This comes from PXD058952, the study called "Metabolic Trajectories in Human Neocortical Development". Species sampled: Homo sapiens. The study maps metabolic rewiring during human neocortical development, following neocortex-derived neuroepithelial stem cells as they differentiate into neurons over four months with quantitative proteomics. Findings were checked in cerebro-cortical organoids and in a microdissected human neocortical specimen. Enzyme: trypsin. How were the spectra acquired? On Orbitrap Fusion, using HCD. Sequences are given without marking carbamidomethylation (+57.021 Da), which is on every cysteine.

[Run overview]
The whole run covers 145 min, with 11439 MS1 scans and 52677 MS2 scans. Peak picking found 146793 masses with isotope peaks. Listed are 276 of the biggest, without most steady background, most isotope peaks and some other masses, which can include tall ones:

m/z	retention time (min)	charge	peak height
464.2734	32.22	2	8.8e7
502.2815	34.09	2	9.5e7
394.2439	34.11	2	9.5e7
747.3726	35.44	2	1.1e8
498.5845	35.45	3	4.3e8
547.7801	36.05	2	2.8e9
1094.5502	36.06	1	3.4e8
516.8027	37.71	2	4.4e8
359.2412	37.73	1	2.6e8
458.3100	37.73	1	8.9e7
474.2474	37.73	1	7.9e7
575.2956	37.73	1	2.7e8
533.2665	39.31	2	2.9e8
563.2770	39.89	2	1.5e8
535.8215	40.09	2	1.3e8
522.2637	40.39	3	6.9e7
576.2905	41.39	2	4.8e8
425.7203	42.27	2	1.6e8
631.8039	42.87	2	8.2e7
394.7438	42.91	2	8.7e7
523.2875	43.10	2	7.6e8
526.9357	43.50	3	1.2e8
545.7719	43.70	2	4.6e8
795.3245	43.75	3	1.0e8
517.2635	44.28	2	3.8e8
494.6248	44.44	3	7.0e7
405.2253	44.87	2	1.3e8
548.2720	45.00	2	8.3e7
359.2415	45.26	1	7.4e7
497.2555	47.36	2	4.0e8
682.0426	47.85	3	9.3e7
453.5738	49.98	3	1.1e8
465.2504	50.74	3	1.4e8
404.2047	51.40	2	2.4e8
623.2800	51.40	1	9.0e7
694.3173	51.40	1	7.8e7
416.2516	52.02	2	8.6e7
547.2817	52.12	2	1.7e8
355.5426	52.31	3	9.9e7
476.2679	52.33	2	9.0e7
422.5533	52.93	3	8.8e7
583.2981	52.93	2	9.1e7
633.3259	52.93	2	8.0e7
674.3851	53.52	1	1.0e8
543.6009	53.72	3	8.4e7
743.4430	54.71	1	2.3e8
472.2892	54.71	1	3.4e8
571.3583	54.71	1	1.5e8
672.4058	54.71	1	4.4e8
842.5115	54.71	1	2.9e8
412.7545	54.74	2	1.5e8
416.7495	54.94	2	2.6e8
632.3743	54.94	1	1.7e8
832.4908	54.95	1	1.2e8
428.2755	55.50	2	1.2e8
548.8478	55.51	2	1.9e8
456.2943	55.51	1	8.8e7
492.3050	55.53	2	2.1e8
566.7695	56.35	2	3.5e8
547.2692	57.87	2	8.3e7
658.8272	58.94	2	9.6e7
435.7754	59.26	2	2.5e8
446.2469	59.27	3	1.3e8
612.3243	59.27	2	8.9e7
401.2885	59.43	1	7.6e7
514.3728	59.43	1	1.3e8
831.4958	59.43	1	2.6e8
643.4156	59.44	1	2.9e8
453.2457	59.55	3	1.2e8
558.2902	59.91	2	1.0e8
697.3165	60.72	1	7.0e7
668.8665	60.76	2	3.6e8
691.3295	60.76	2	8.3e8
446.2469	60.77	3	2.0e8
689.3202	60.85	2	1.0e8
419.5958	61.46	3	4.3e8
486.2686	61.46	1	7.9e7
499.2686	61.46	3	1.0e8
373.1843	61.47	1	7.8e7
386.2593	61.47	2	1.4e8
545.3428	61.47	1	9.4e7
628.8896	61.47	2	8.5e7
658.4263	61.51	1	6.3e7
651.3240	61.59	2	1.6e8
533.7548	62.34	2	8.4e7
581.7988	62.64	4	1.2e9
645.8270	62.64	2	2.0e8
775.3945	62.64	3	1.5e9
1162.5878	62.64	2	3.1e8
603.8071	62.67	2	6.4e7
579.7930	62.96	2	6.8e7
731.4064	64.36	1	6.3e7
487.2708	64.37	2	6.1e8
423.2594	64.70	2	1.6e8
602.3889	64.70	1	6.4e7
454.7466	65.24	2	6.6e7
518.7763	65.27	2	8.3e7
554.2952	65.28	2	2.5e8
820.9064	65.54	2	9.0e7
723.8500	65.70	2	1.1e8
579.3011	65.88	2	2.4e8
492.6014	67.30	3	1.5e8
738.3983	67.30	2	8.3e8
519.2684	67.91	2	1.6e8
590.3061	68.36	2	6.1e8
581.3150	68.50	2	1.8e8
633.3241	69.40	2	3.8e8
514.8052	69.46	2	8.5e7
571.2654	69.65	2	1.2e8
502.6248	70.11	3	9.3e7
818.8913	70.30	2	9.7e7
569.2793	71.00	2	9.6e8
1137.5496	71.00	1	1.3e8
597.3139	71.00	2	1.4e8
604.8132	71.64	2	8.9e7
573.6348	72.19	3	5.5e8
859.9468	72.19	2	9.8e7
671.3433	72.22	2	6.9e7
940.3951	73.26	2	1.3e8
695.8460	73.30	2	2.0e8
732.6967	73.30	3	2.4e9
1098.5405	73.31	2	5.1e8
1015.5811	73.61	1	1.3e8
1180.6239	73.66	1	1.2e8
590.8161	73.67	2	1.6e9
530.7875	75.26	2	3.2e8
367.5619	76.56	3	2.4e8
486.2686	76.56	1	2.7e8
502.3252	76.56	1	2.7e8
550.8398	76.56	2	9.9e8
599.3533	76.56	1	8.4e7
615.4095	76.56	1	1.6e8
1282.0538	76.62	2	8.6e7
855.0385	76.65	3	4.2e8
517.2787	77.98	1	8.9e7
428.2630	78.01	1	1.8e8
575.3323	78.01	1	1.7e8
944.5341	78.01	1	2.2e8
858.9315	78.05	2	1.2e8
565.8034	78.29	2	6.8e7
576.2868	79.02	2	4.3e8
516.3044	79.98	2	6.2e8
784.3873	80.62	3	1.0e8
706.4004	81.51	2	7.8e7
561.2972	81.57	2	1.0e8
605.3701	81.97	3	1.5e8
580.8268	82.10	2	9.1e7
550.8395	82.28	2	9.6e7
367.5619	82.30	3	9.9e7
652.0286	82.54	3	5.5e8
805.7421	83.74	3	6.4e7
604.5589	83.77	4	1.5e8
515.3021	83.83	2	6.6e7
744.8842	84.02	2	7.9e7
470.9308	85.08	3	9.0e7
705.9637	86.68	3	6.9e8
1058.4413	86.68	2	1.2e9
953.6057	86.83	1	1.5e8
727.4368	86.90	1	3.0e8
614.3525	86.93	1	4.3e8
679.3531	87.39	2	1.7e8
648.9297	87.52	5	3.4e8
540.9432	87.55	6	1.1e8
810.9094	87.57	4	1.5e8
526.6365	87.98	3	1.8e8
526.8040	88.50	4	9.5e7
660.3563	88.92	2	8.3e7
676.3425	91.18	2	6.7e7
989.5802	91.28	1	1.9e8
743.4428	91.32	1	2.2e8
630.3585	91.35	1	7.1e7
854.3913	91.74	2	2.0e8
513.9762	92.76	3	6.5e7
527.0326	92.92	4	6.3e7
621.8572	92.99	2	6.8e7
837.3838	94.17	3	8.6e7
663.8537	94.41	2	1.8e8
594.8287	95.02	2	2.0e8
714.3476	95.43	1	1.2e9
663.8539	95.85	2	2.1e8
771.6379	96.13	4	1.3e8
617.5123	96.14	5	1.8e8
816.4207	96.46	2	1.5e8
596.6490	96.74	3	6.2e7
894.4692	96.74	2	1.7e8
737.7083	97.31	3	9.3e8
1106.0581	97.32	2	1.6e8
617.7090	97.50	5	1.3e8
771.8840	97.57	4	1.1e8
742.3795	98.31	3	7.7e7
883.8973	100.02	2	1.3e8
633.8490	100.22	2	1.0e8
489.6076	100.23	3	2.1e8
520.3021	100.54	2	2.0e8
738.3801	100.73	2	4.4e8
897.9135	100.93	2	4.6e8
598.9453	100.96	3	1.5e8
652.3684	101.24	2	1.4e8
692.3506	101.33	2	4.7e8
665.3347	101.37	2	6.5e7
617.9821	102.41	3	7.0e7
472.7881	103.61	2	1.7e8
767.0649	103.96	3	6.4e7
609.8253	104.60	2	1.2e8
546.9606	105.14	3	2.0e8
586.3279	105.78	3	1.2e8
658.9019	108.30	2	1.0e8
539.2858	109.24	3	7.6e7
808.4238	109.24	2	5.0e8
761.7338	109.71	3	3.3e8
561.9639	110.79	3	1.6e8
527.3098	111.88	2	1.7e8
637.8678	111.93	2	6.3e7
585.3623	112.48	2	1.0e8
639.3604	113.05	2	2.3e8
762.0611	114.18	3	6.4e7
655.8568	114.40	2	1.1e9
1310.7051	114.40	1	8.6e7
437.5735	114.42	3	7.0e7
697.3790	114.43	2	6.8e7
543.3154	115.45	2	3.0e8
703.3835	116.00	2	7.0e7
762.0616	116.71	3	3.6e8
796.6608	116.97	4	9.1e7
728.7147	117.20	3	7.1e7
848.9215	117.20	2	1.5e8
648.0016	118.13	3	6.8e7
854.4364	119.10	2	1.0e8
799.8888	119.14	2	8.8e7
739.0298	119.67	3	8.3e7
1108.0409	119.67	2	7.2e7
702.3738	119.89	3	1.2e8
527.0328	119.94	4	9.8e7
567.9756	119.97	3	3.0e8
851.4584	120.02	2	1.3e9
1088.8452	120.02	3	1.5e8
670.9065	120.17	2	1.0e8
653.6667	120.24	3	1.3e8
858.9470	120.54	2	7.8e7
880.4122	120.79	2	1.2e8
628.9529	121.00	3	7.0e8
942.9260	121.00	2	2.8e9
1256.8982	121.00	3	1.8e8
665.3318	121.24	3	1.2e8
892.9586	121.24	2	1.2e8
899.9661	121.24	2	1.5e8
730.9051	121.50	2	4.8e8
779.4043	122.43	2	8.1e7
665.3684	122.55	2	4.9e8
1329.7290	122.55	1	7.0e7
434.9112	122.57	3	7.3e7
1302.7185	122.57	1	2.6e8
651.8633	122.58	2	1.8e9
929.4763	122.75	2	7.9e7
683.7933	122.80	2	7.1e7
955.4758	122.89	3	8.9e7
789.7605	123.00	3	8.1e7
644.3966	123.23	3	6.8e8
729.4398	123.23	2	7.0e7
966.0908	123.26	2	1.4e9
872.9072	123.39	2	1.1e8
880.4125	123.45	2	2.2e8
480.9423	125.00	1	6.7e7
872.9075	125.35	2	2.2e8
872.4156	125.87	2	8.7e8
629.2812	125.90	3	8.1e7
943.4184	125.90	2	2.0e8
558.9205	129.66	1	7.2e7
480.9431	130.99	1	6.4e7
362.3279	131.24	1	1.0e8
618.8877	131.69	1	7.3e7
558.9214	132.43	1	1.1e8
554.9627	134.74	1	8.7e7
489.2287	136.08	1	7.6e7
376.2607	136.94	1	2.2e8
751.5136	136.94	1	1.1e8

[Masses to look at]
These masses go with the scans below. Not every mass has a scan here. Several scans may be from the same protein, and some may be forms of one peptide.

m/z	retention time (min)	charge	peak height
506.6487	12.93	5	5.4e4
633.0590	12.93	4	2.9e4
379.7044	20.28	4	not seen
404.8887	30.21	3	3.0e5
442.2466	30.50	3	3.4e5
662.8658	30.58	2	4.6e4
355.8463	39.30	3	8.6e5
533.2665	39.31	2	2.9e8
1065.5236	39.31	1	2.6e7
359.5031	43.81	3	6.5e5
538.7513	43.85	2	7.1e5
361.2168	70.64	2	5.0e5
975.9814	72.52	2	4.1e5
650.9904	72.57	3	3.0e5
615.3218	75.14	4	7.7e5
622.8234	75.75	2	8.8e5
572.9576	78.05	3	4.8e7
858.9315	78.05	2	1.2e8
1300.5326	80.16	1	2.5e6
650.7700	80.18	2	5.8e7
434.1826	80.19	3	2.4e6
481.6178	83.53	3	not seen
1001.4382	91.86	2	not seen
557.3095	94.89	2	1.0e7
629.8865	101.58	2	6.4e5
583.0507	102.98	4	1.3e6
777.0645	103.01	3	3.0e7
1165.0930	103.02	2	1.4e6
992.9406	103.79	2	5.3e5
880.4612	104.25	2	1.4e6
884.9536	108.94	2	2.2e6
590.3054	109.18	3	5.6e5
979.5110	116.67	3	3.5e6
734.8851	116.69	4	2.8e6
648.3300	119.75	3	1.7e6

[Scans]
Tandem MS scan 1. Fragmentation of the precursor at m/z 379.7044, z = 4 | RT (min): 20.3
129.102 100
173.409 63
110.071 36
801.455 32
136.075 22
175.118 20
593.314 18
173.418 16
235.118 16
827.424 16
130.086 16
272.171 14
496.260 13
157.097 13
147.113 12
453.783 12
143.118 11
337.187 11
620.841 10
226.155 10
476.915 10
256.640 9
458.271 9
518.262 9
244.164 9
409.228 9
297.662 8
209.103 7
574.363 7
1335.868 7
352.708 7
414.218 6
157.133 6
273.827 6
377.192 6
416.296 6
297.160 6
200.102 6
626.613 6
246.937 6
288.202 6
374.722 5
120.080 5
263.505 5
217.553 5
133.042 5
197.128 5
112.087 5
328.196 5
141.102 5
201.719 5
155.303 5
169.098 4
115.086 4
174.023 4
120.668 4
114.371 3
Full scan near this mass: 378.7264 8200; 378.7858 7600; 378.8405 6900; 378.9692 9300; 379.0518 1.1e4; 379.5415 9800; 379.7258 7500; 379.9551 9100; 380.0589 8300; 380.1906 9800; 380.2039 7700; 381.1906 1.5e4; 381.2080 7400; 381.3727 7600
Ions assigned:
mz,ion
175.118,y(1)
272.171,y(2)
409.228,y(3)
496.260,y(4)
593.314,y(5)
297.160,y(5)++
827.424,y(7)
414.218,y(7)++
518.262,y(9)++
200.102,b(2)
377.192,internal-APHA
110.071,imm. H
112.087,imm. R-NH3
Proposed peptide: AQLAPHAPHPSHPR 0.99
Protein: Stromal interaction molecule 2 (STIM2, Q9P246)

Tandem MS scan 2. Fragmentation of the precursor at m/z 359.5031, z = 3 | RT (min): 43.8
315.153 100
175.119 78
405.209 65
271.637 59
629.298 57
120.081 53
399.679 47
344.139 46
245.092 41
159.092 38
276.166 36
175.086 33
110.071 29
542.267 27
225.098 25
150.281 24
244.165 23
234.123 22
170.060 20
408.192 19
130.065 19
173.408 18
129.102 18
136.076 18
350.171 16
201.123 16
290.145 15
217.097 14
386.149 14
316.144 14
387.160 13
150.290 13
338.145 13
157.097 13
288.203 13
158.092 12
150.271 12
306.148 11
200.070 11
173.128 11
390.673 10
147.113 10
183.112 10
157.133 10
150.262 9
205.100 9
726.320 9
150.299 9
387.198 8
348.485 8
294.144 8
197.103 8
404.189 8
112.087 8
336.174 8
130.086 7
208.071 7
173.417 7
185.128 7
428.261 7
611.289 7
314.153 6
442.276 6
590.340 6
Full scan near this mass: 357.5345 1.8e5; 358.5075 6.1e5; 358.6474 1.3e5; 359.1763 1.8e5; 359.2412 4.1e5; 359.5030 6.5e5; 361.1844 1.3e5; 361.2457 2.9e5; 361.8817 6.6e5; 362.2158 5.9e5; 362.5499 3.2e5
Ions assigned:
mz,ion
175.119,y(1)
276.166,y(2)
405.209,y(3)
542.267,y(4)
271.637,y(4)++
629.298,y(5)
315.153,y(5)++
408.192,y(6)++
158.092,y(1)-NH3
387.198,y(3)-H2O
611.289,y(5)-H2O
306.148,y(5)-H2O++
399.679,y(6)-NH3++
245.092,b(2)-NH3
234.123,a(2)
197.103,internal-SH-CO
225.098,internal-SH
110.071,imm. H
112.087,imm. R-NH3
120.081,imm. F
159.092,imm. W
Proposed peptide: NFWSHETR 0.99
Protein: DNA-dependent protein kinase catalytic subunit (PRKDC, P78527)

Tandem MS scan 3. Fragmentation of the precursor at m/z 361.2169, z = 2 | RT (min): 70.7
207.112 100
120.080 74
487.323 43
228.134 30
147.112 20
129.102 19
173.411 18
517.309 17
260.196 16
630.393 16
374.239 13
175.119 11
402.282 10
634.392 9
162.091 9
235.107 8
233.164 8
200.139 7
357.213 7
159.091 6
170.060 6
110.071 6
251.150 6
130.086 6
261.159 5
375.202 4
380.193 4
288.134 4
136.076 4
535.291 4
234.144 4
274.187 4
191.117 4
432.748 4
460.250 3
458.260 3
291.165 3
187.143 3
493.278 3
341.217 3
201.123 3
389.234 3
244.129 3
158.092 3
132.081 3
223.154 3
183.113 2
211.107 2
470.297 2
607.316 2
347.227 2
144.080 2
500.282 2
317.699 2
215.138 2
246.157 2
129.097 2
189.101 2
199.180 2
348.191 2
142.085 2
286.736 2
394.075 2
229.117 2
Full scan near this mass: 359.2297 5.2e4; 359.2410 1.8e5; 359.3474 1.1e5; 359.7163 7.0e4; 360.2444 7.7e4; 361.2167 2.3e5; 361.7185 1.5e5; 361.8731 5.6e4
Ions assigned:
mz,ion
147.112,y(1)
374.239,y(4)
261.159,b(2)
348.191,b(3)
129.102,y(1)-H2O
130.086,y(1)-NH3
357.213,y(4)-NH3
233.164,a(2)
228.134,internal-AGV
120.080,imm. F
Proposed peptide: FLSAGVK 0.30; alternatively FLLGGSK 0.30
Different peptides fit this precursor.

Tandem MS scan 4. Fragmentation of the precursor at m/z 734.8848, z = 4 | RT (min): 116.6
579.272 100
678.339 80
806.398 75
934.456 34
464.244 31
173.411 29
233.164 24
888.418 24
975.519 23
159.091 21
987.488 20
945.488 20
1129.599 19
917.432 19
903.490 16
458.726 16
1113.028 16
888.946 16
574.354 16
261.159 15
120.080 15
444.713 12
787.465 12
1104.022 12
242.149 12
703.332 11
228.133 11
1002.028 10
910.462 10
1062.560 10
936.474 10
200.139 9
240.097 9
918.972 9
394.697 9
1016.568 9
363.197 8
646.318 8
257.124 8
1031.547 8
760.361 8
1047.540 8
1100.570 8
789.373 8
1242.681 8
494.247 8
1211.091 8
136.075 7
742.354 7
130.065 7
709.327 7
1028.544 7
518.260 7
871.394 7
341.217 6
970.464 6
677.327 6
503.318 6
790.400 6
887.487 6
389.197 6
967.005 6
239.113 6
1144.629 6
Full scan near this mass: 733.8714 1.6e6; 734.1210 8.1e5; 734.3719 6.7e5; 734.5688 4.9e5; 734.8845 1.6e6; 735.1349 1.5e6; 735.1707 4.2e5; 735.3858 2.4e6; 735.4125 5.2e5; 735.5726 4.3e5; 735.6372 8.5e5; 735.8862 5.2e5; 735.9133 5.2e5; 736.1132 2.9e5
Ions assigned:
mz,ion
363.197,y(3)
464.244,y(4)
579.272,y(5)
678.339,y(6)
806.398,y(7)
934.456,y(8)
1047.540,y(9)
918.972,y(15)++
975.519,y(16)++
261.159,b(2)
518.260,b(4)
646.318,b(5)
760.361,b(6)
888.418,b(7)
987.488,b(8)
1100.570,b(9)
888.946,b(14)++
945.488,b(15)++
1002.028,b(16)++
789.373,y(7)-NH3
394.697,y(7)-H2O++
917.432,y(8)-NH3
458.726,y(8)-H2O++
910.462,y(15)-NH3++
967.005,y(16)-NH3++
742.354,b(6)-H2O
871.394,b(7)-NH3
970.464,b(8)-NH3
936.474,b(15)-H2O++
233.164,a(2)
200.139,internal-QV-CO
228.133,internal-QV
242.149,internal-LQ
257.124,internal-QQ
341.217,internal-QVL
120.080,imm. F
159.091,imm. W
Proposed peptide: FLEQQNQVLQTKW[Trp->Kynurenin]ELLQQVDTSTR 0.85
Protein: Keratin, type II cytoskeletal 1 (KRT1, P04264) (or a close relative), a common contaminant

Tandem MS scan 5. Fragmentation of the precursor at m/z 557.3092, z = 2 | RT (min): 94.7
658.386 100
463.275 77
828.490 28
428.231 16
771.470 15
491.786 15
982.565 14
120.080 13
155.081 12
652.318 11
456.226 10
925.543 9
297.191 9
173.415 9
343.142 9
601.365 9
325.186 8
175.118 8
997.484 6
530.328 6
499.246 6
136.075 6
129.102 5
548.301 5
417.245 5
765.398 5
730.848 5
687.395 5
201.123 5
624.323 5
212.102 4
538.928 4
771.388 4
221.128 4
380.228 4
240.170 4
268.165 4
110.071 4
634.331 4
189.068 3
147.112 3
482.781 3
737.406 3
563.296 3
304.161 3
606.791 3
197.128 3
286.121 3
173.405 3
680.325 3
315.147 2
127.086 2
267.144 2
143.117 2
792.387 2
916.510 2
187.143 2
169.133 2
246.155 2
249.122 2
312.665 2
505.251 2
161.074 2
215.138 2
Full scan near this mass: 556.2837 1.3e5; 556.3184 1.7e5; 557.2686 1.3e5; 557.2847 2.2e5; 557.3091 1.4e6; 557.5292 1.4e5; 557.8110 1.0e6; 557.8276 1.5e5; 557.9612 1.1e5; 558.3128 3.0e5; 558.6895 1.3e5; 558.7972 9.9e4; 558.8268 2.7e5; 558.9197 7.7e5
Ions assigned:
mz,ion
175.118,y(1)
304.161,y(2)
417.245,y(3)
530.328,y(4)
601.365,y(5)
658.386,y(6)
771.470,y(7)
828.490,y(8)
925.543,y(9)
463.275,y(9)++
982.565,y(10)
491.786,y(10)++
189.068,b(2)
286.121,b(3)
343.142,b(4)
456.226,b(5)
482.781,y(10)-H2O++
161.074,a(2)
315.147,a(4)
428.231,a(5)
548.301,parent-H2O++
127.086,internal-GP-CO
155.081,internal-GP
212.102,internal-GPG
268.165,internal-PGI
325.186,internal-GPGI
Proposed peptide: MGPGIGAILER 0.99
Protein: Myelin expression factor 2 (MYEF2, Q9P2K5)

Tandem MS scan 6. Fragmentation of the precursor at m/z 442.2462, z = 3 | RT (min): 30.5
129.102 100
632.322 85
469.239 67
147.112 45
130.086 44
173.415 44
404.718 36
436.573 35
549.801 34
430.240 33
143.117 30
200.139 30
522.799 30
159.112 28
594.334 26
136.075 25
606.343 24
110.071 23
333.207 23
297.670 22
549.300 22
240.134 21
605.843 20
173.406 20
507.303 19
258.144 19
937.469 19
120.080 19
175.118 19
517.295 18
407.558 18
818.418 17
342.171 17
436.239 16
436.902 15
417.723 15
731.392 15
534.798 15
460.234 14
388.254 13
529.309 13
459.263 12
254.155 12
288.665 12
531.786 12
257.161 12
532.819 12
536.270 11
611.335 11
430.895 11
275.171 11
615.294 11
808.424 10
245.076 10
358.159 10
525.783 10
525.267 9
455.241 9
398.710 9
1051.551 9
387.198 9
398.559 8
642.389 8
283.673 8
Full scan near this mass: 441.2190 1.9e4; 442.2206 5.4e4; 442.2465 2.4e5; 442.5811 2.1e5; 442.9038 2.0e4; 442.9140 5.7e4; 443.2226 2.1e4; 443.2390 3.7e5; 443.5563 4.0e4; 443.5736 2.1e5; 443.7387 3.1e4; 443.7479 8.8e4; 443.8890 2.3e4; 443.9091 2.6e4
Ions assigned:
mz,ion
147.112,y(1)
275.171,y(2)
388.254,y(3)
517.295,y(4)
632.322,y(5)
731.392,y(6)
818.418,y(7)
549.300,y(9)++
605.843,y(10)++
507.303,b(4)
254.155,b(4)++
594.334,b(5)
297.670,b(5)++
808.424,b(7)
404.718,b(7)++
937.469,b(8)
469.239,b(8)++
525.783,b(9)++
129.102,y(1)-H2O
130.086,y(1)-NH3
257.161,y(2)-H2O
258.144,y(2)-NH3
615.294,y(5)-NH3
288.665,b(5)-H2O++
460.234,b(8)-H2O++
200.139,a(2)
436.239,parent-H2O+++
245.076,internal-DE
358.159,internal-DEL
110.071,imm. H
606.343,y(10)++ isotope
Proposed peptide: NLK[Methyl]HSVDELQK 0.85
Protein: Shootin-1 (SHTN1, A0MZ66)

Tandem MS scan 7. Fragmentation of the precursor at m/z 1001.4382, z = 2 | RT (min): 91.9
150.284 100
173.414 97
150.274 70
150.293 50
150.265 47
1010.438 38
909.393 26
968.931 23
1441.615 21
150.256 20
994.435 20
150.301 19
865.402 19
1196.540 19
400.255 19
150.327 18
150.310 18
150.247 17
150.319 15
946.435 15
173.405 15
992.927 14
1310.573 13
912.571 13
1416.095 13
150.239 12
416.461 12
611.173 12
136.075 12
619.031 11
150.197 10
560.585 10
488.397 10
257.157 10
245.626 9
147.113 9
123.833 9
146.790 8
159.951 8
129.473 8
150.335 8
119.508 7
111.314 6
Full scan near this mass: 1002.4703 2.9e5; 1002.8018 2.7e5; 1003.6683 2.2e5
Ions assigned:
mz,ion
909.393,y(9)
1010.438,y(10)
1196.540,y(12)
1310.573,y(13)
1441.615,y(14)
946.435,y(10)-CH4SO
968.931,parent-CH4SO++
Proposed peptide: LGGGMGSMNSVTGGM[Oxidation]GMGLDR at M+1 0.45; alternatively LGGGMGSMNSVTGGMGM[Oxidation]GLDR at M+1 0.45
The site of the modification is ambiguous.
Protein: a variant or close relative of Myelin expression factor 2 (MYEF2, Q9P2K5)

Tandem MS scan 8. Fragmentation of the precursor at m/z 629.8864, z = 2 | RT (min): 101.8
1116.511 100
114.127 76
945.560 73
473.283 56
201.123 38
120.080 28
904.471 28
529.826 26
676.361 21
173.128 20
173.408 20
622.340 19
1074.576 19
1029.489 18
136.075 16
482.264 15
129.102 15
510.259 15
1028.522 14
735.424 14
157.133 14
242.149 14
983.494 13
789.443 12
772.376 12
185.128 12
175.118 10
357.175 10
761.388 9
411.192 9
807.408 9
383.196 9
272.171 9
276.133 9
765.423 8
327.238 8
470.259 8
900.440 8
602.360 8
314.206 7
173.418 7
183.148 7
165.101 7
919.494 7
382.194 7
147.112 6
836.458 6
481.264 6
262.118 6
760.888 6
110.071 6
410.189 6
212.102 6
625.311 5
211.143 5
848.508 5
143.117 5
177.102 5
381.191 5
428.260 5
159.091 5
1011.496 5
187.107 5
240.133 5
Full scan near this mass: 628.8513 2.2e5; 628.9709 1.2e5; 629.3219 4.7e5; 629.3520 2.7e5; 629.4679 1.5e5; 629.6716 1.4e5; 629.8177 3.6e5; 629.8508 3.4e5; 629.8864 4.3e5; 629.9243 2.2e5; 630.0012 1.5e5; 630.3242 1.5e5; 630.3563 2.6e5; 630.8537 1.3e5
Ions assigned:
mz,ion
175.118,y(1)
272.171,y(2)
428.260,y(4)
622.340,y(6)
735.424,y(7)
848.508,y(8)
945.560,y(9)
473.283,y(9)++
529.826,y(10)++
201.123,b(2)
314.206,b(3)
173.128,a(2)
110.071,imm. H
Proposed peptide: SILPLLGHGVPR 0.99
Protein: WW domain-binding protein 11 (WBP11, Q9Y2W2)

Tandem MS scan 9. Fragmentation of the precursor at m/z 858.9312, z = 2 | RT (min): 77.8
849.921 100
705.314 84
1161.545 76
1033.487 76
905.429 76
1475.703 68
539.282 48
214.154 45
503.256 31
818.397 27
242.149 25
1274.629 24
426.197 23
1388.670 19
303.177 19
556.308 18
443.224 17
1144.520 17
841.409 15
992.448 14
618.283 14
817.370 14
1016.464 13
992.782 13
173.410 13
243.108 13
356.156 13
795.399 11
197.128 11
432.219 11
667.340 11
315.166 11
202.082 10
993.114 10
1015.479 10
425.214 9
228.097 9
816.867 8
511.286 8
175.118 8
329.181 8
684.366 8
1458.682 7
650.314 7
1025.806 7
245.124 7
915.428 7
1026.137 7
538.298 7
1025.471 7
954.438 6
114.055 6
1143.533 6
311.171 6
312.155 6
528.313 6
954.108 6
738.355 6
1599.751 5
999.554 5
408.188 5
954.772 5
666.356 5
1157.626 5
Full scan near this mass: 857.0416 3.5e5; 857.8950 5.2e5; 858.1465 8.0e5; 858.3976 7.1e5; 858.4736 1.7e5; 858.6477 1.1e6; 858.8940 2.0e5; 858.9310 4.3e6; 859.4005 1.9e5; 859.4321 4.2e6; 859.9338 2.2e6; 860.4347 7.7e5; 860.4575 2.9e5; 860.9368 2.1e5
Ions assigned:
mz,ion
175.118,y(1)
303.177,y(2)
432.219,y(3)
503.256,y(4)
618.283,y(5)
705.314,y(6)
818.397,y(7)
905.429,y(8)
1033.487,y(9)
1161.545,y(10)
1274.629,y(11)
1388.670,y(12)
1475.703,y(13)
738.355,y(13)++
242.149,b(2)
329.181,b(3)
443.224,b(4)
556.308,b(5)
684.366,b(6)
1015.479,y(9)-H2O
1016.464,y(9)-NH3
1143.533,y(10)-H2O
1144.520,y(10)-NH3
1458.682,y(13)-NH3
311.171,b(3)-H2O
312.155,b(3)-NH3
425.214,b(4)-H2O
426.197,b(4)-NH3
538.298,b(5)-H2O
539.282,b(5)-NH3
666.356,b(6)-H2O
667.340,b(6)-NH3
795.399,b(7)-NH3
214.154,a(2)
528.313,a(5)
849.921,parent-H2O++
202.082,internal-SN
315.166,internal-ISN
Proposed peptide: QISNLQQSISDAEQR 0.99
Protein: Keratin, type II cytoskeletal 1 (KRT1, P04264) (or a close relative), a common contaminant

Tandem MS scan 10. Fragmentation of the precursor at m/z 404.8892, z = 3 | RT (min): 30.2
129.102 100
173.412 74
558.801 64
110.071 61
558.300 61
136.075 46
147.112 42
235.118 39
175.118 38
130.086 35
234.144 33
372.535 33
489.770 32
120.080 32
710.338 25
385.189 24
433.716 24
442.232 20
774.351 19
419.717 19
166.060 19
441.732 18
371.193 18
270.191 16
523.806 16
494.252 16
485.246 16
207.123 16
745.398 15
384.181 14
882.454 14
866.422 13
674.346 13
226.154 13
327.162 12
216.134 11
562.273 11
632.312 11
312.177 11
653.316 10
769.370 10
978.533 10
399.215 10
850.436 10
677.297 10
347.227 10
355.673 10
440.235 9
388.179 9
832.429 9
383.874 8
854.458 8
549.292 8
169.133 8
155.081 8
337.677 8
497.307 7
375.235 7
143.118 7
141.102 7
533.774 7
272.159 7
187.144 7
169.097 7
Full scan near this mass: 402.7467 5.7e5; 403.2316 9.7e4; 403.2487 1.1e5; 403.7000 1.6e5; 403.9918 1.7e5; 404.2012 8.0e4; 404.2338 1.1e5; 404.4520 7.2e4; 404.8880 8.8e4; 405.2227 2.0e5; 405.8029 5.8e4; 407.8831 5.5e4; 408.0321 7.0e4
Ions assigned:
mz,ion
147.112,y(1)
234.144,y(2)
347.227,y(3)
375.235,y(6)++
978.533,y(8)
489.770,y(8)++
558.300,y(9)++
372.535,y(9)+++
235.118,b(2)
384.181,b(6)++
866.422,b(7)
433.716,b(7)++
533.774,b(9)++
129.102,y(1)-H2O
130.086,y(1)-NH3
216.134,y(2)-H2O
549.292,y(9)-H2O++
207.123,a(2)
399.215,parent-NH3+++
110.071,imm. H
120.080,imm. F
558.801,y(9)++ isotope
Proposed peptide: PHNDRFVLSK 0.99
Protein: Transketolase (TKT, P29401)

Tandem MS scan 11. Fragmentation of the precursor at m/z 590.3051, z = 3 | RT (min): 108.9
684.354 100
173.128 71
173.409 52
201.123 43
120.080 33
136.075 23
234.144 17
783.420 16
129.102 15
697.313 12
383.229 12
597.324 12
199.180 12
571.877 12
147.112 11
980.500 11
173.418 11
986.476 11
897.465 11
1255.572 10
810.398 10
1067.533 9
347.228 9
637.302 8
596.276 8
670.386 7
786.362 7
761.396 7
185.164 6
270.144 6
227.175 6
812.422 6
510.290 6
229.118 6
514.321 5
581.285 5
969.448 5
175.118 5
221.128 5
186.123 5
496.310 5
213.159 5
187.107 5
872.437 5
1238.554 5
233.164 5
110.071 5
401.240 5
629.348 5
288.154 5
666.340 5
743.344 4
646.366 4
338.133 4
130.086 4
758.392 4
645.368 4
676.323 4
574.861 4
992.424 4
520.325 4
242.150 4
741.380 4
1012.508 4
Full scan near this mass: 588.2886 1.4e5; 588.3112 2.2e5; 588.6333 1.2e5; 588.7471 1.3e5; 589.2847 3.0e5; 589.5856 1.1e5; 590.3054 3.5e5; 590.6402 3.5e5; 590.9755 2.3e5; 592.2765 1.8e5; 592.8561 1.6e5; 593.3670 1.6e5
Ions assigned:
mz,ion
147.112,y(1)
234.144,y(2)
347.228,y(3)
510.290,y(4)
597.324,y(5)
684.354,y(6)
783.420,y(7)
897.465,y(8)
1255.572,y(11)
741.380,y(13)++
201.123,b(2)
288.154,b(3)
401.240,b(4)
514.321,b(5)
629.348,b(6)
758.392,b(7)
872.437,b(8)
986.476,b(9)
129.102,y(1)-H2O
130.086,y(1)-NH3
666.340,y(6)-H2O
1238.554,y(11)-NH3
676.323,y(12)-NH3++
270.144,b(3)-H2O
383.229,b(4)-H2O
496.310,b(5)-H2O
969.448,b(9)-NH3
1067.533,b(10)-H2O
173.128,a(2)
187.107,internal-VS
199.180,internal-LL-CO
227.175,internal-LL
229.118,internal-LD
338.133,internal-SSY
136.075,imm. Y
Proposed peptide: TVSLLDENNVSSYLSK 0.99
Protein: DNA-dependent protein kinase catalytic subunit (PRKDC, P78527)

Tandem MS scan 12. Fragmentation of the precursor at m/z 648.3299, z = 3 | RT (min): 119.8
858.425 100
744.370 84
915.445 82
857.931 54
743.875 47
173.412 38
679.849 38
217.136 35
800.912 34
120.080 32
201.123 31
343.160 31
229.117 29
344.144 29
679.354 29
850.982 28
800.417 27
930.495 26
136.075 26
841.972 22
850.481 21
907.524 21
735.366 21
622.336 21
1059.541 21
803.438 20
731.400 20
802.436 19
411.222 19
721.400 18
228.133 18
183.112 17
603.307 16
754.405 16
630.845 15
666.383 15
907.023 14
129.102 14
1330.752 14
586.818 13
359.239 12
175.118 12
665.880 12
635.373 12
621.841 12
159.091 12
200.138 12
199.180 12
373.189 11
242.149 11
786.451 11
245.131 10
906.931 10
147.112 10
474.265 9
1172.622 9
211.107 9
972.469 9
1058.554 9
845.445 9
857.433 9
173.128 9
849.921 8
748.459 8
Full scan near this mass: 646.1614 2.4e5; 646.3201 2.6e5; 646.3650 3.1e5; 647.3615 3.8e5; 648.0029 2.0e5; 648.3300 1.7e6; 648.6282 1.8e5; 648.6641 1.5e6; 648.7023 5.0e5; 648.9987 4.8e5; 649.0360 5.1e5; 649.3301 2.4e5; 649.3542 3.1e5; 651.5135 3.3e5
Ions assigned:
mz,ion
175.118,y(1)
359.239,y(3)
474.265,y(4)
603.307,y(5)
731.400,y(6)
802.436,y(7)
930.495,y(8)
1059.541,y(9)
1172.622,y(10)
586.818,y(10)++
622.336,y(11)++
679.849,y(12)++
744.370,y(13)++
800.912,y(14)++
858.425,y(15)++
915.445,y(16)++
228.133,b(2)
343.160,b(3)
906.931,y(16)-NH3++
211.107,b(2)-NH3
200.138,a(2)
201.123,internal-DL-CO
229.117,internal-DL
Proposed peptide: LNDLEDALQ[Deamidated]QAKEDLAR 0.95
Protein: Keratin, type II cytoskeletal 1 (KRT1, P04264) (or a close relative), a common contaminant

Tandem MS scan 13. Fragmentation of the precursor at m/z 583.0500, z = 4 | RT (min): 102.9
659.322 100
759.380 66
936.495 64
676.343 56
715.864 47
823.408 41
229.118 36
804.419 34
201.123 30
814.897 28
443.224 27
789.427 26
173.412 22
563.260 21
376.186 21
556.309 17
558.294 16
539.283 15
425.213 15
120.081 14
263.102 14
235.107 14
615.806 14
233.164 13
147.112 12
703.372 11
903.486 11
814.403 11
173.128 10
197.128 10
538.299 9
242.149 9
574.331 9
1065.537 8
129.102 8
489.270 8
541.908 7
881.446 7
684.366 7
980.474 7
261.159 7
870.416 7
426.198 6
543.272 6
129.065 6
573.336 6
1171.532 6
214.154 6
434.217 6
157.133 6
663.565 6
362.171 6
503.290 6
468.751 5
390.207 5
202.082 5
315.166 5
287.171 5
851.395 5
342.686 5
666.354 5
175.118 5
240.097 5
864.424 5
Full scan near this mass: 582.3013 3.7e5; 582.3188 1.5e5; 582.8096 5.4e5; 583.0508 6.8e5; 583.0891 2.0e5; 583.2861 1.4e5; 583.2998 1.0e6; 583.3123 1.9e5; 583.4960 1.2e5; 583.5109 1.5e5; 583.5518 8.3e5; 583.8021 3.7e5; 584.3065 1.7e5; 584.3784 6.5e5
Against scan 9, this peptide measures about 612.32 Da heavier. Recurring here: that scan's b(2), b(4), b(5) and b(6).
Ions assigned:
mz,ion
147.112,y(1)
558.294,y(10)++
615.806,y(11)++
659.322,y(12)++
715.864,y(13)++
759.380,y(14)++
823.408,y(15)++
242.149,b(2)
443.224,b(4)
556.309,b(5)
684.366,b(6)
129.102,y(1)-H2O
814.403,y(15)-H2O++
814.897,y(15)-NH3++
425.213,b(4)-H2O
426.198,b(4)-NH3
538.299,b(5)-H2O
539.283,b(5)-NH3
666.354,b(6)-H2O
881.446,b(8)-H2O
214.154,a(2)
173.128,internal-IS-CO
201.123,internal-IS
202.082,internal-SN
315.166,internal-ISN
Proposed peptide: QISNLQQSISDAEQRGENALK 0.99
Protein: Keratin, type II cytoskeletal 1 (KRT1, P04264) (or a close relative), a common contaminant
Looks chimeric with: VEFILEQMR, charge 2, m/z 582.81; its peaks: y(1) 175.118, b(2) 229.118, b(3) 376.186, y(3) 434.217, b(4) 489.270, y(4) 563.260, y(5) 676.343, y(6) 789.427, y(7) 936.495, y(8) 1065.537

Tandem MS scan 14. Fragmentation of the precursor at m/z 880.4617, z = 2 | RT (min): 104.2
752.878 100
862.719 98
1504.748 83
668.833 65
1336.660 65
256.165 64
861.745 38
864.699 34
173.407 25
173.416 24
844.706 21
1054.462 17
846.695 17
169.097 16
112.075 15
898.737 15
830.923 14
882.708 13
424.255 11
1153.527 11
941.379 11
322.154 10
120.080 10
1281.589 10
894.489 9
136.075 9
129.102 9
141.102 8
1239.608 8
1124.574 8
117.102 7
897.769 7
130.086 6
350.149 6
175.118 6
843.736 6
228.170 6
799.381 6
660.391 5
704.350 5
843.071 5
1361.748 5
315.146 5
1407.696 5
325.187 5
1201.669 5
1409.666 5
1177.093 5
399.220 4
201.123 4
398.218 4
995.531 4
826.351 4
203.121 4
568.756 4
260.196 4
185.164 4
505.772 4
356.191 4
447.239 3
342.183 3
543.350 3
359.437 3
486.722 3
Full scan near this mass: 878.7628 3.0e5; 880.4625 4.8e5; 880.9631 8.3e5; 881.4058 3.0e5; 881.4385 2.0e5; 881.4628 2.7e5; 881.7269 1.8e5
Ions assigned:
mz,ion
260.196,y(2)
660.391,y(6)
894.489,y(8)
995.531,y(9)
1124.574,y(10)
1239.608,y(11)
1336.660,y(12)
668.833,y(12)++
1407.696,y(13)
704.350,y(13)++
1504.748,y(14)
752.878,y(14)++
830.923,y(15)++
256.165,b(2)
424.255,b(4)
129.102,y(1)-H2O
130.086,y(1)-NH3
228.170,a(2)
141.102,internal-PA-CO
169.097,internal-PA
325.187,internal-K[Formyl]PA
120.080,imm. F
Proposed peptide: VK[Formyl]PAPDETSFSEALLK 0.90
Protein: Interleukin enhancer-binding factor 2 (ILF2, Q12905)

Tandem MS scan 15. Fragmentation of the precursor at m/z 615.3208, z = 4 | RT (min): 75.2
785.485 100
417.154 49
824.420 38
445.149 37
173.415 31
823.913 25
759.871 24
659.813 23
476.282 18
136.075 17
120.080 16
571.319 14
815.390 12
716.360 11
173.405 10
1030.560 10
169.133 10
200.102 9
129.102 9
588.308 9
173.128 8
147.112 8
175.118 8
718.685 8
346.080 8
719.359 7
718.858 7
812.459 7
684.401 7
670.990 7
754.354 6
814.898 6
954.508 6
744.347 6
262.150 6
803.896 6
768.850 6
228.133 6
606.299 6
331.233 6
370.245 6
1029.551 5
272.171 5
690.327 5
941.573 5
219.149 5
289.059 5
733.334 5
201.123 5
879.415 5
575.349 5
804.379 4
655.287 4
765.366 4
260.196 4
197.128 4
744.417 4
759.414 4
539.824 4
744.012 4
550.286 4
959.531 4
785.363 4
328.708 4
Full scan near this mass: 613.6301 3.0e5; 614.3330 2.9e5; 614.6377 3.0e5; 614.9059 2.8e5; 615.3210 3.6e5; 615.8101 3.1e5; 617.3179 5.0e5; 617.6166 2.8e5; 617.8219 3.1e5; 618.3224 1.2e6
Ions assigned:
mz,ion
147.112,y(1)
260.196,y(2)
331.233,y(3)
659.813,y(12)++
716.360,y(13)++
759.871,y(14)++
370.245,b(3)
571.319,b(5)
684.401,b(6)
812.459,b(7)
129.102,y(1)-H2O
814.898,y(15)-H2O++
815.390,y(15)-NH3++
879.415,y(16)-NH3++
120.080,b(2)-H2O++
Proposed peptide: KQISNLQQSISDAEQRGEN[Deamidated]ALK 0.80; alternatively KQISNLQQSISDAEQ[Deamidated]RGENALK 0.10
The site of the modification is ambiguous.
Protein: Keratin, type II cytoskeletal 1 (KRT1, P04264) (or a close relative), a common contaminant

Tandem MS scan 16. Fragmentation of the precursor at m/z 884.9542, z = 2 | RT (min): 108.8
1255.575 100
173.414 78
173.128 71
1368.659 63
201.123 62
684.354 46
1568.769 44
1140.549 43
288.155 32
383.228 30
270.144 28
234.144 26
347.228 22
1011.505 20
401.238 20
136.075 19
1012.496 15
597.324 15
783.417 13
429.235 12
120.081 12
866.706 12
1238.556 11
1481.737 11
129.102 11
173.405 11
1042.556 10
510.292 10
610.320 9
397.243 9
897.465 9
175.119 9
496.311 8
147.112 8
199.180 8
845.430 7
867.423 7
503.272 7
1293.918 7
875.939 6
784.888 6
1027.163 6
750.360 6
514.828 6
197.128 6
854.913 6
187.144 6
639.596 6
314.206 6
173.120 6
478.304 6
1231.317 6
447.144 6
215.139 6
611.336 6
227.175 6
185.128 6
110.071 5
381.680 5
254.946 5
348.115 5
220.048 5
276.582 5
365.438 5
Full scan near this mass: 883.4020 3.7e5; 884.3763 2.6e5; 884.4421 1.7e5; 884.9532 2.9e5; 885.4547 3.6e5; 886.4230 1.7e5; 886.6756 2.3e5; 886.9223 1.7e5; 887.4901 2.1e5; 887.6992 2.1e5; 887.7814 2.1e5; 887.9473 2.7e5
Same neutral mass as scan 11, in a different charge state and at about the same time. The peaks in common include scan 11's y(2), y(3), y(4), y(5), y(6), y(7), y(8) and y(11).
Ions assigned:
mz,ion
147.112,y(1)
234.144,y(2)
347.228,y(3)
510.292,y(4)
597.324,y(5)
684.354,y(6)
783.417,y(7)
897.465,y(8)
1011.505,y(9)
1140.549,y(10)
1255.575,y(11)
1368.659,y(12)
1481.737,y(13)
1568.769,y(14)
784.888,y(14)++
201.123,b(2)
288.155,b(3)
401.238,b(4)
129.102,y(1)-H2O
1238.556,y(11)-NH3
270.144,b(3)-H2O
383.228,b(4)-H2O
496.311,b(5)-H2O
611.336,b(6)-H2O
173.128,a(2)
875.939,parent-H2O++
199.180,internal-LL-CO
227.175,internal-LL
314.206,internal-SLL
429.235,internal-SLLD
136.075,imm. Y
Proposed peptide: TVSLLDENNVSSYLSK 0.99
Protein: DNA-dependent protein kinase catalytic subunit (PRKDC, P78527)

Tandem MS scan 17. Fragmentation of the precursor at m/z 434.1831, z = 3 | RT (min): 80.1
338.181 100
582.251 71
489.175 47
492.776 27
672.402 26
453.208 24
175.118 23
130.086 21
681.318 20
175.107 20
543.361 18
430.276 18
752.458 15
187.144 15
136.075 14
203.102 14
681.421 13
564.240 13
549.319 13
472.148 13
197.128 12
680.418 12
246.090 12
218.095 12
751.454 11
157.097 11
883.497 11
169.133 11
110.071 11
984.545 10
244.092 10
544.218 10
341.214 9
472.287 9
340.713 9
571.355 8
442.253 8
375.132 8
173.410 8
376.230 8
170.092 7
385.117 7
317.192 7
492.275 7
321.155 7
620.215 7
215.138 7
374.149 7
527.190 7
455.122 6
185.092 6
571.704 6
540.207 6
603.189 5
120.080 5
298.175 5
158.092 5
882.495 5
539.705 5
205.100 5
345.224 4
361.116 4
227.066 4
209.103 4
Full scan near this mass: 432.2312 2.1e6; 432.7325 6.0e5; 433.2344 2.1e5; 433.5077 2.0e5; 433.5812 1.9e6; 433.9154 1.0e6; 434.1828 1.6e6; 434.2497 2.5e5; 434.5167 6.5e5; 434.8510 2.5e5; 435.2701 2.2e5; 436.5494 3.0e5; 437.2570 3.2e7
Ions assigned:
mz,ion
175.118,y(1)
338.181,y(2)
453.208,y(3)
582.251,y(4)
681.318,y(5)
246.090,b(2)
374.149,b(3)
489.175,b(4)
620.215,b(5)
158.092,y(1)-NH3
321.155,y(2)-NH3
564.240,y(4)-H2O
472.148,b(4)-NH3
603.189,b(5)-NH3
218.095,a(2)
244.092,internal-QD
375.132,internal-MQD
136.075,imm. Y
Proposed peptide: NMQDMVEDYR 0.99
Protein: Keratin, type II cytoskeletal 1 (KRT1, P04264) (or a close relative), a common contaminant
Looks chimeric with: TTITMAHLLAAR, charge 3, m/z 433.58; its peaks: b(2) 203.102, y(3) 317.192, y(4) 430.276, y(5) 543.361, y(6) 680.418, y(7) 751.454, y(8) 882.495

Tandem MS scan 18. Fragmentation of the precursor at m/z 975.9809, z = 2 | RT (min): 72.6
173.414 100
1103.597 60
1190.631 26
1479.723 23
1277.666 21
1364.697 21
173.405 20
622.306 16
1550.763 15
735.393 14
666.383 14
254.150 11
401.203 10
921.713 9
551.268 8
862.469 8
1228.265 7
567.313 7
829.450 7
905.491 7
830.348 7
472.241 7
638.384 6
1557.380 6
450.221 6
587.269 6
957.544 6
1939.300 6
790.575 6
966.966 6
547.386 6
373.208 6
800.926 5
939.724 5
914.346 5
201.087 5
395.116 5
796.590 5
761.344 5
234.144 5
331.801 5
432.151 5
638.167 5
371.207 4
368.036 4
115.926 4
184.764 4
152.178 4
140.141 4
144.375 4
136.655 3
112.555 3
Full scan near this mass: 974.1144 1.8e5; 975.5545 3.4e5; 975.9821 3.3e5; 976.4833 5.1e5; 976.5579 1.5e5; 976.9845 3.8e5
Ions assigned:
mz,ion
234.144,y(2)
450.221,y(4)
551.268,y(5)
622.306,y(6)
735.393,y(7)
905.491,y(9)
1103.597,y(11)
1190.631,y(12)
1277.666,y(13)
1364.697,y(14)
1479.723,y(15)
1550.763,y(16)
401.203,b(4)
472.241,b(5)
587.269,b(6)
254.150,b(3)-H2O
830.348,b(9)-H2O
373.208,a(4)
966.966,parent-H2O++
201.087,internal-AE
Proposed peptide: VTAEADSSSPTGILATSESK 0.99
Protein: Shootin-1 (SHTN1, A0MZ66)

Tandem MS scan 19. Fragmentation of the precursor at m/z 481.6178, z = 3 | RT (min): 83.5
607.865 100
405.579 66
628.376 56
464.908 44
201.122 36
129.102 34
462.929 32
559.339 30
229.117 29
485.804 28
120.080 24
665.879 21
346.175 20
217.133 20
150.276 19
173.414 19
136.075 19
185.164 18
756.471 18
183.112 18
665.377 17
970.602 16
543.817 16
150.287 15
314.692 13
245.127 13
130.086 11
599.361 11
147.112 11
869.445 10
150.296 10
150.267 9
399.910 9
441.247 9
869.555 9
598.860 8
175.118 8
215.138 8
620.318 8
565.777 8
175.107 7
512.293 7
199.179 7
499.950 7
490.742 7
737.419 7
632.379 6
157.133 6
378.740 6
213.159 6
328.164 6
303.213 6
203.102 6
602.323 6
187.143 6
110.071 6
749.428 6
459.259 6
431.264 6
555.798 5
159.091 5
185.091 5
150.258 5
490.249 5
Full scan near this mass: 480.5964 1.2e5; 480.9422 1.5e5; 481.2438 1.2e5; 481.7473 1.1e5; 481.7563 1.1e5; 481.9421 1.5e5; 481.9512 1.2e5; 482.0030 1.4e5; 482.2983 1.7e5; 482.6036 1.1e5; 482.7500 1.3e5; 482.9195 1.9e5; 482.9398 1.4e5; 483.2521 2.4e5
Ions assigned:
mz,ion
147.112,y(1)
303.213,y(2)
628.376,y(5)
314.692,y(5)++
756.471,y(6)
378.740,y(6)++
869.555,y(7)
970.602,y(8)
485.804,y(8)++
559.339,y(9)++
607.865,y(10)++
405.579,y(10)+++
665.377,y(11)++
229.117,b(2)
129.102,y(1)-H2O
130.086,y(1)-NH3
598.860,y(10)-H2O++
201.122,a(2)
187.143,internal-TI-CO
215.138,internal-TI
217.133,internal-PF-CO
245.127,internal-PF
328.164,internal-PFT-H2O
346.175,internal-PFT
459.259,internal-PFTI
120.080,imm. F
599.361,y(10)-H2O++ isotope
665.879,y(11)++ isotope
Proposed peptide: LDPFTIKPLDRK 0.99
Protein: Transketolase (TKT, P29401)

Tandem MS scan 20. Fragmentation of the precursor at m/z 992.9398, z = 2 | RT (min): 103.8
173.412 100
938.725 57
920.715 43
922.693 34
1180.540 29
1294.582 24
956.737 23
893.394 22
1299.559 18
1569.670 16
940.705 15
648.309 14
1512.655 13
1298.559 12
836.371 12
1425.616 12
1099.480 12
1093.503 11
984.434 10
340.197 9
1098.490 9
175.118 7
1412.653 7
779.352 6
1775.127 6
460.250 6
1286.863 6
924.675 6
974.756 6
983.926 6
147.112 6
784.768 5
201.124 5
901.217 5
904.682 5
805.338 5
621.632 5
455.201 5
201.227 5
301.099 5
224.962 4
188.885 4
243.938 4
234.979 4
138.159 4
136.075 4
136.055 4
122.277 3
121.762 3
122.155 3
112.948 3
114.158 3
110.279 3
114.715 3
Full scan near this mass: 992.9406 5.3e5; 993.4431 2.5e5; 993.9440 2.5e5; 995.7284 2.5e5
Ions assigned:
mz,ion
175.118,y(1)
460.250,y(4)
648.309,y(6)
779.352,y(7)
836.371,y(8)
893.394,y(9)
1093.503,y(11)
1180.540,y(12)
1294.582,y(13)
1425.616,y(14)
1512.655,y(15)
1569.670,y(16)
805.338,b(9)
455.201,b(6)-H2O
983.926,parent-H2O++
984.434,parent-H2O++ isotope
Proposed peptide: LGGGMGSMNSVTGGMGMGLDR 0.99
Protein: a variant or close relative of Myelin expression factor 2 (MYEF2, Q9P2K5)

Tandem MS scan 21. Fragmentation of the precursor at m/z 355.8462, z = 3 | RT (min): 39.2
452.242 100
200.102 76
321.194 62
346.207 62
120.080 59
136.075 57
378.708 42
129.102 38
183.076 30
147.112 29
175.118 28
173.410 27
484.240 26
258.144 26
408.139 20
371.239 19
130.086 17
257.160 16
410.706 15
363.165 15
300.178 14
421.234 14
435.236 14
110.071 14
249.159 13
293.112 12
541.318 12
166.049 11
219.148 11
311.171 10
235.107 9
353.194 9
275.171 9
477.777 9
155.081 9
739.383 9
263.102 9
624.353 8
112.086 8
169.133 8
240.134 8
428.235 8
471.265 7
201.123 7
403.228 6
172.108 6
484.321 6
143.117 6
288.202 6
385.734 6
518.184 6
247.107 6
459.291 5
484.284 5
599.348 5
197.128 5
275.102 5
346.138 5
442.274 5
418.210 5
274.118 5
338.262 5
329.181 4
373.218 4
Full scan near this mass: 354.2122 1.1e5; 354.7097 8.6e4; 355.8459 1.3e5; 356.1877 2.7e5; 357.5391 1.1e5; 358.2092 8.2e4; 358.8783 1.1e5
Ions assigned:
mz,ion
147.112,y(1)
275.171,y(2)
346.207,y(3)
459.291,y(4)
200.102,b(2)
363.165,b(3)
129.102,y(1)-H2O
130.086,y(1)-NH3
257.160,y(2)-H2O
258.144,y(2)-NH3
329.181,y(3)-NH3
183.076,b(2)-NH3
346.138,b(3)-NH3
172.108,a(2)
408.139,internal-YED
136.075,imm. Y
Proposed peptide: AQYEDIAQK 0.99
Protein: Keratin, type II cytoskeletal 1 (KRT1, P04264) (or a close relative), a common contaminant

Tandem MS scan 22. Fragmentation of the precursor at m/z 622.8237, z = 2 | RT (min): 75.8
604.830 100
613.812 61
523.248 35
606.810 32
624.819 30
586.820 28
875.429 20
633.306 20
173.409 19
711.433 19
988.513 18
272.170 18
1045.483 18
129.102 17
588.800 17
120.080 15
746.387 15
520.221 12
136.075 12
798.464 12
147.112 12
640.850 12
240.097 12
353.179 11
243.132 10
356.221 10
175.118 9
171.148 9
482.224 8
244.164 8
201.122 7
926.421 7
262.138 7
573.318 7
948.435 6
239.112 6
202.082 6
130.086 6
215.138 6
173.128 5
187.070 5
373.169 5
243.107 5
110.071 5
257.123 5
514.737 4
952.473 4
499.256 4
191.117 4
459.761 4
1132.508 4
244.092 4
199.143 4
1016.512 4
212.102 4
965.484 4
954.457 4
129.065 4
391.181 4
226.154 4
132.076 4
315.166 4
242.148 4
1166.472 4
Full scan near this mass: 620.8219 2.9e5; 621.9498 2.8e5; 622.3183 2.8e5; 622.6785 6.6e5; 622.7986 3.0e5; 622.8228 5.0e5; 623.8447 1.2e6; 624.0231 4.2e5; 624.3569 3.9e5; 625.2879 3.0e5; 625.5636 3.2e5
Ions assigned:
mz,ion
147.112,y(1)
262.138,y(2)
391.181,y(3)
520.221,y(4)
633.306,y(5)
746.387,y(6)
875.429,y(7)
988.513,y(8)
257.123,b(2)
129.102,y(1)-H2O
130.086,y(1)-NH3
373.169,y(3)-H2O
239.112,b(2)-H2O
240.097,b(2)-NH3
353.179,b(3)-NH3
482.224,b(4)-NH3
965.484,b(8)-H2O
613.812,parent-H2O++
Proposed peptide: QQLELLEEDK 0.99
Protein: Shootin-1 (SHTN1, A0MZ66)

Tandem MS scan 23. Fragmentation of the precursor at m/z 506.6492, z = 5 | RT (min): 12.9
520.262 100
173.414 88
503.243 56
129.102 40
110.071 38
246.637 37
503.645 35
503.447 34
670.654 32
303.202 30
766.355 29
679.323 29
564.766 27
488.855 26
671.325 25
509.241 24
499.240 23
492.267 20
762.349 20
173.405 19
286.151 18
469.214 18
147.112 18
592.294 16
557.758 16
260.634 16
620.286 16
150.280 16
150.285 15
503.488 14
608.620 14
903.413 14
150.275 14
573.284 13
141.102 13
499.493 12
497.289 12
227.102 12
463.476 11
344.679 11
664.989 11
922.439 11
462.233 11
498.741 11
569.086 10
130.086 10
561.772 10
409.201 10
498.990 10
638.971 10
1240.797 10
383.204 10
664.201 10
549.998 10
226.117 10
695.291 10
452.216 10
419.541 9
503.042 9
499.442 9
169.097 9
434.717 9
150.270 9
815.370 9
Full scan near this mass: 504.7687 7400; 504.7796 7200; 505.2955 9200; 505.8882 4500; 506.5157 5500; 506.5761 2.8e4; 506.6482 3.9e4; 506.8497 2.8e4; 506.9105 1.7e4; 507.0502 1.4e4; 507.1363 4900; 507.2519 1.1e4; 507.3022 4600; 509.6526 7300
Ions assigned:
mz,ion
147.112,y(1)
303.202,y(3)
592.294,y(6)
679.323,y(7)
766.355,y(8)
903.413,y(9)
452.216,y(9)++
564.766,y(11)++
670.654,y(19)+++
286.151,b(2)
383.204,b(3)
520.262,b(4)
260.634,b(4)++
344.679,b(6)++
409.201,b(7)++
509.241,b(9)++
573.284,b(10)++
129.102,y(1)-H2O
130.086,y(1)-NH3
620.286,y(12)-NH3++
671.325,b(6)-NH3
492.267,a(4)
503.042,parent-H2O^5
503.243,parent-NH3^5
141.102,internal-PA-CO
169.097,internal-PA
226.117,internal-QP
227.102,internal-EP
110.071,imm. H
503.447,parent-NH3^5 isotope
503.645,parent-NH3^5 2nd isotope
Proposed peptide: REPHPAEAEKQQPQHSSSSN[Deamidated]GVK 0.95
Protein: Myelin expression factor 2 (MYEF2, Q9P2K5)

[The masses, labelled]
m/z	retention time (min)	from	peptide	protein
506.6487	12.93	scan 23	REPHPAEAEKQQPQHSSSSN[Deamidated]GVK	MYEF2
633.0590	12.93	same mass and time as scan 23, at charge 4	REPHPAEAEKQQPQHSSSSN[Deamidated]GVK	MYEF2
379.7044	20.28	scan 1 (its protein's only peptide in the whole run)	AQLAPHAPHPSHPR	STIM2 (rests on one peptide)
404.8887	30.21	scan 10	PHNDRFVLSK	TKT
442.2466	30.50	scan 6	NLK[Methyl]HSVDELQK	SHTN1
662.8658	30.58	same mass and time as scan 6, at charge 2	NLK[Methyl]HSVDELQK	SHTN1
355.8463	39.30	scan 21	AQYEDIAQK	KRT1 (or a close relative), a contaminant
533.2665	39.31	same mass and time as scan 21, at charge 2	AQYEDIAQK	KRT1 (or a close relative), a contaminant
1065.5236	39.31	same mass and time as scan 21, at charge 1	AQYEDIAQK	KRT1 (or a close relative), a contaminant
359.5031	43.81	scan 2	NFWSHETR	PRKDC
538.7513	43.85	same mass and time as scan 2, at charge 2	NFWSHETR	PRKDC
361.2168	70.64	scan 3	FLSAGVK (only a guess)	-
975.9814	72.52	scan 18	VTAEADSSSPTGILATSESK	SHTN1
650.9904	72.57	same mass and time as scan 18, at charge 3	VTAEADSSSPTGILATSESK	SHTN1
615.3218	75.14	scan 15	KQISNLQQSISDAEQRGEN[Deamidated]ALK (site uncertain)	KRT1 (or a close relative), a contaminant
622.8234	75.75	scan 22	QQLELLEEDK	SHTN1
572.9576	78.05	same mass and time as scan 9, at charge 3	QISNLQQSISDAEQR	KRT1 (or a close relative), a contaminant
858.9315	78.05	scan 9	QISNLQQSISDAEQR	KRT1 (or a close relative), a contaminant
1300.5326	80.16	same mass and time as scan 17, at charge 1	NMQDMVEDYR	KRT1 (or a close relative), a contaminant
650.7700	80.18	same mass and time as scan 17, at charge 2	NMQDMVEDYR	KRT1 (or a close relative), a contaminant
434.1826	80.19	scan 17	NMQDMVEDYR	KRT1 (or a close relative), a contaminant
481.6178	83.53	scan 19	LDPFTIKPLDRK	TKT
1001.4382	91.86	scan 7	LGGGMGSMNSVTGGM[Oxidation]GMGLDR at M+1 (site uncertain)	a variant or close relative of MYEF2
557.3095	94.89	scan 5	MGPGIGAILER	MYEF2
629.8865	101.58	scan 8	SILPLLGHGVPR	WBP11
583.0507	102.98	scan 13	QISNLQQSISDAEQRGENALK	KRT1 (or a close relative), a contaminant
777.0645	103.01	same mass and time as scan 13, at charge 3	QISNLQQSISDAEQRGENALK	KRT1 (or a close relative), a contaminant
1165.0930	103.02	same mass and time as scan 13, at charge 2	QISNLQQSISDAEQRGENALK	KRT1 (or a close relative), a contaminant
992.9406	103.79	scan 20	LGGGMGSMNSVTGGMGMGLDR	a variant or close relative of MYEF2
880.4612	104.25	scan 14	VK[Formyl]PAPDETSFSEALLK	ILF2
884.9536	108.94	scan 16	TVSLLDENNVSSYLSK	PRKDC
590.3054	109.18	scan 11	TVSLLDENNVSSYLSK	PRKDC
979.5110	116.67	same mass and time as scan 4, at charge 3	FLEQQNQVLQTKW[Trp->Kynurenin]ELLQQVDTSTR	KRT1 (or a close relative), a contaminant
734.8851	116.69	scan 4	FLEQQNQVLQTKW[Trp->Kynurenin]ELLQQVDTSTR	KRT1 (or a close relative), a contaminant
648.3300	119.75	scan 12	LNDLEDALQ[Deamidated]QAKEDLAR	KRT1 (or a close relative), a contaminant

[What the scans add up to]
- Scans 2, 11 and 16: 2 peptides of DNA-dependent protein kinase catalytic subunit (PRKDC, P78527). These scans cover residues 2523-2530 and 3303-3318 of its 4128 residues.
- Scans 4, 9, 12, 13, 15, 17 and 21: 7 peptides of Keratin, type II cytoskeletal 1 (KRT1, P04264), a common contaminant. These scans cover residues 200-223, 258-267, 356-364, 417-438 and 444-460 of its 644 residues.
- Scans 5, 7, 20 and 23: 3 peptides of Myelin expression factor 2 (MYEF2, Q9P2K5) or of its close relatives.
- Scans 6, 18 and 22: 3 peptides of Shootin-1 (SHTN1, A0MZ66). These scans cover residues 308-317, 333-343 and 486-505 of its 631 residues.
- Scans 10 and 19: 2 peptides of Transketolase (TKT, P29401). These scans cover residues 66-75 and 532-543 of its 623 residues.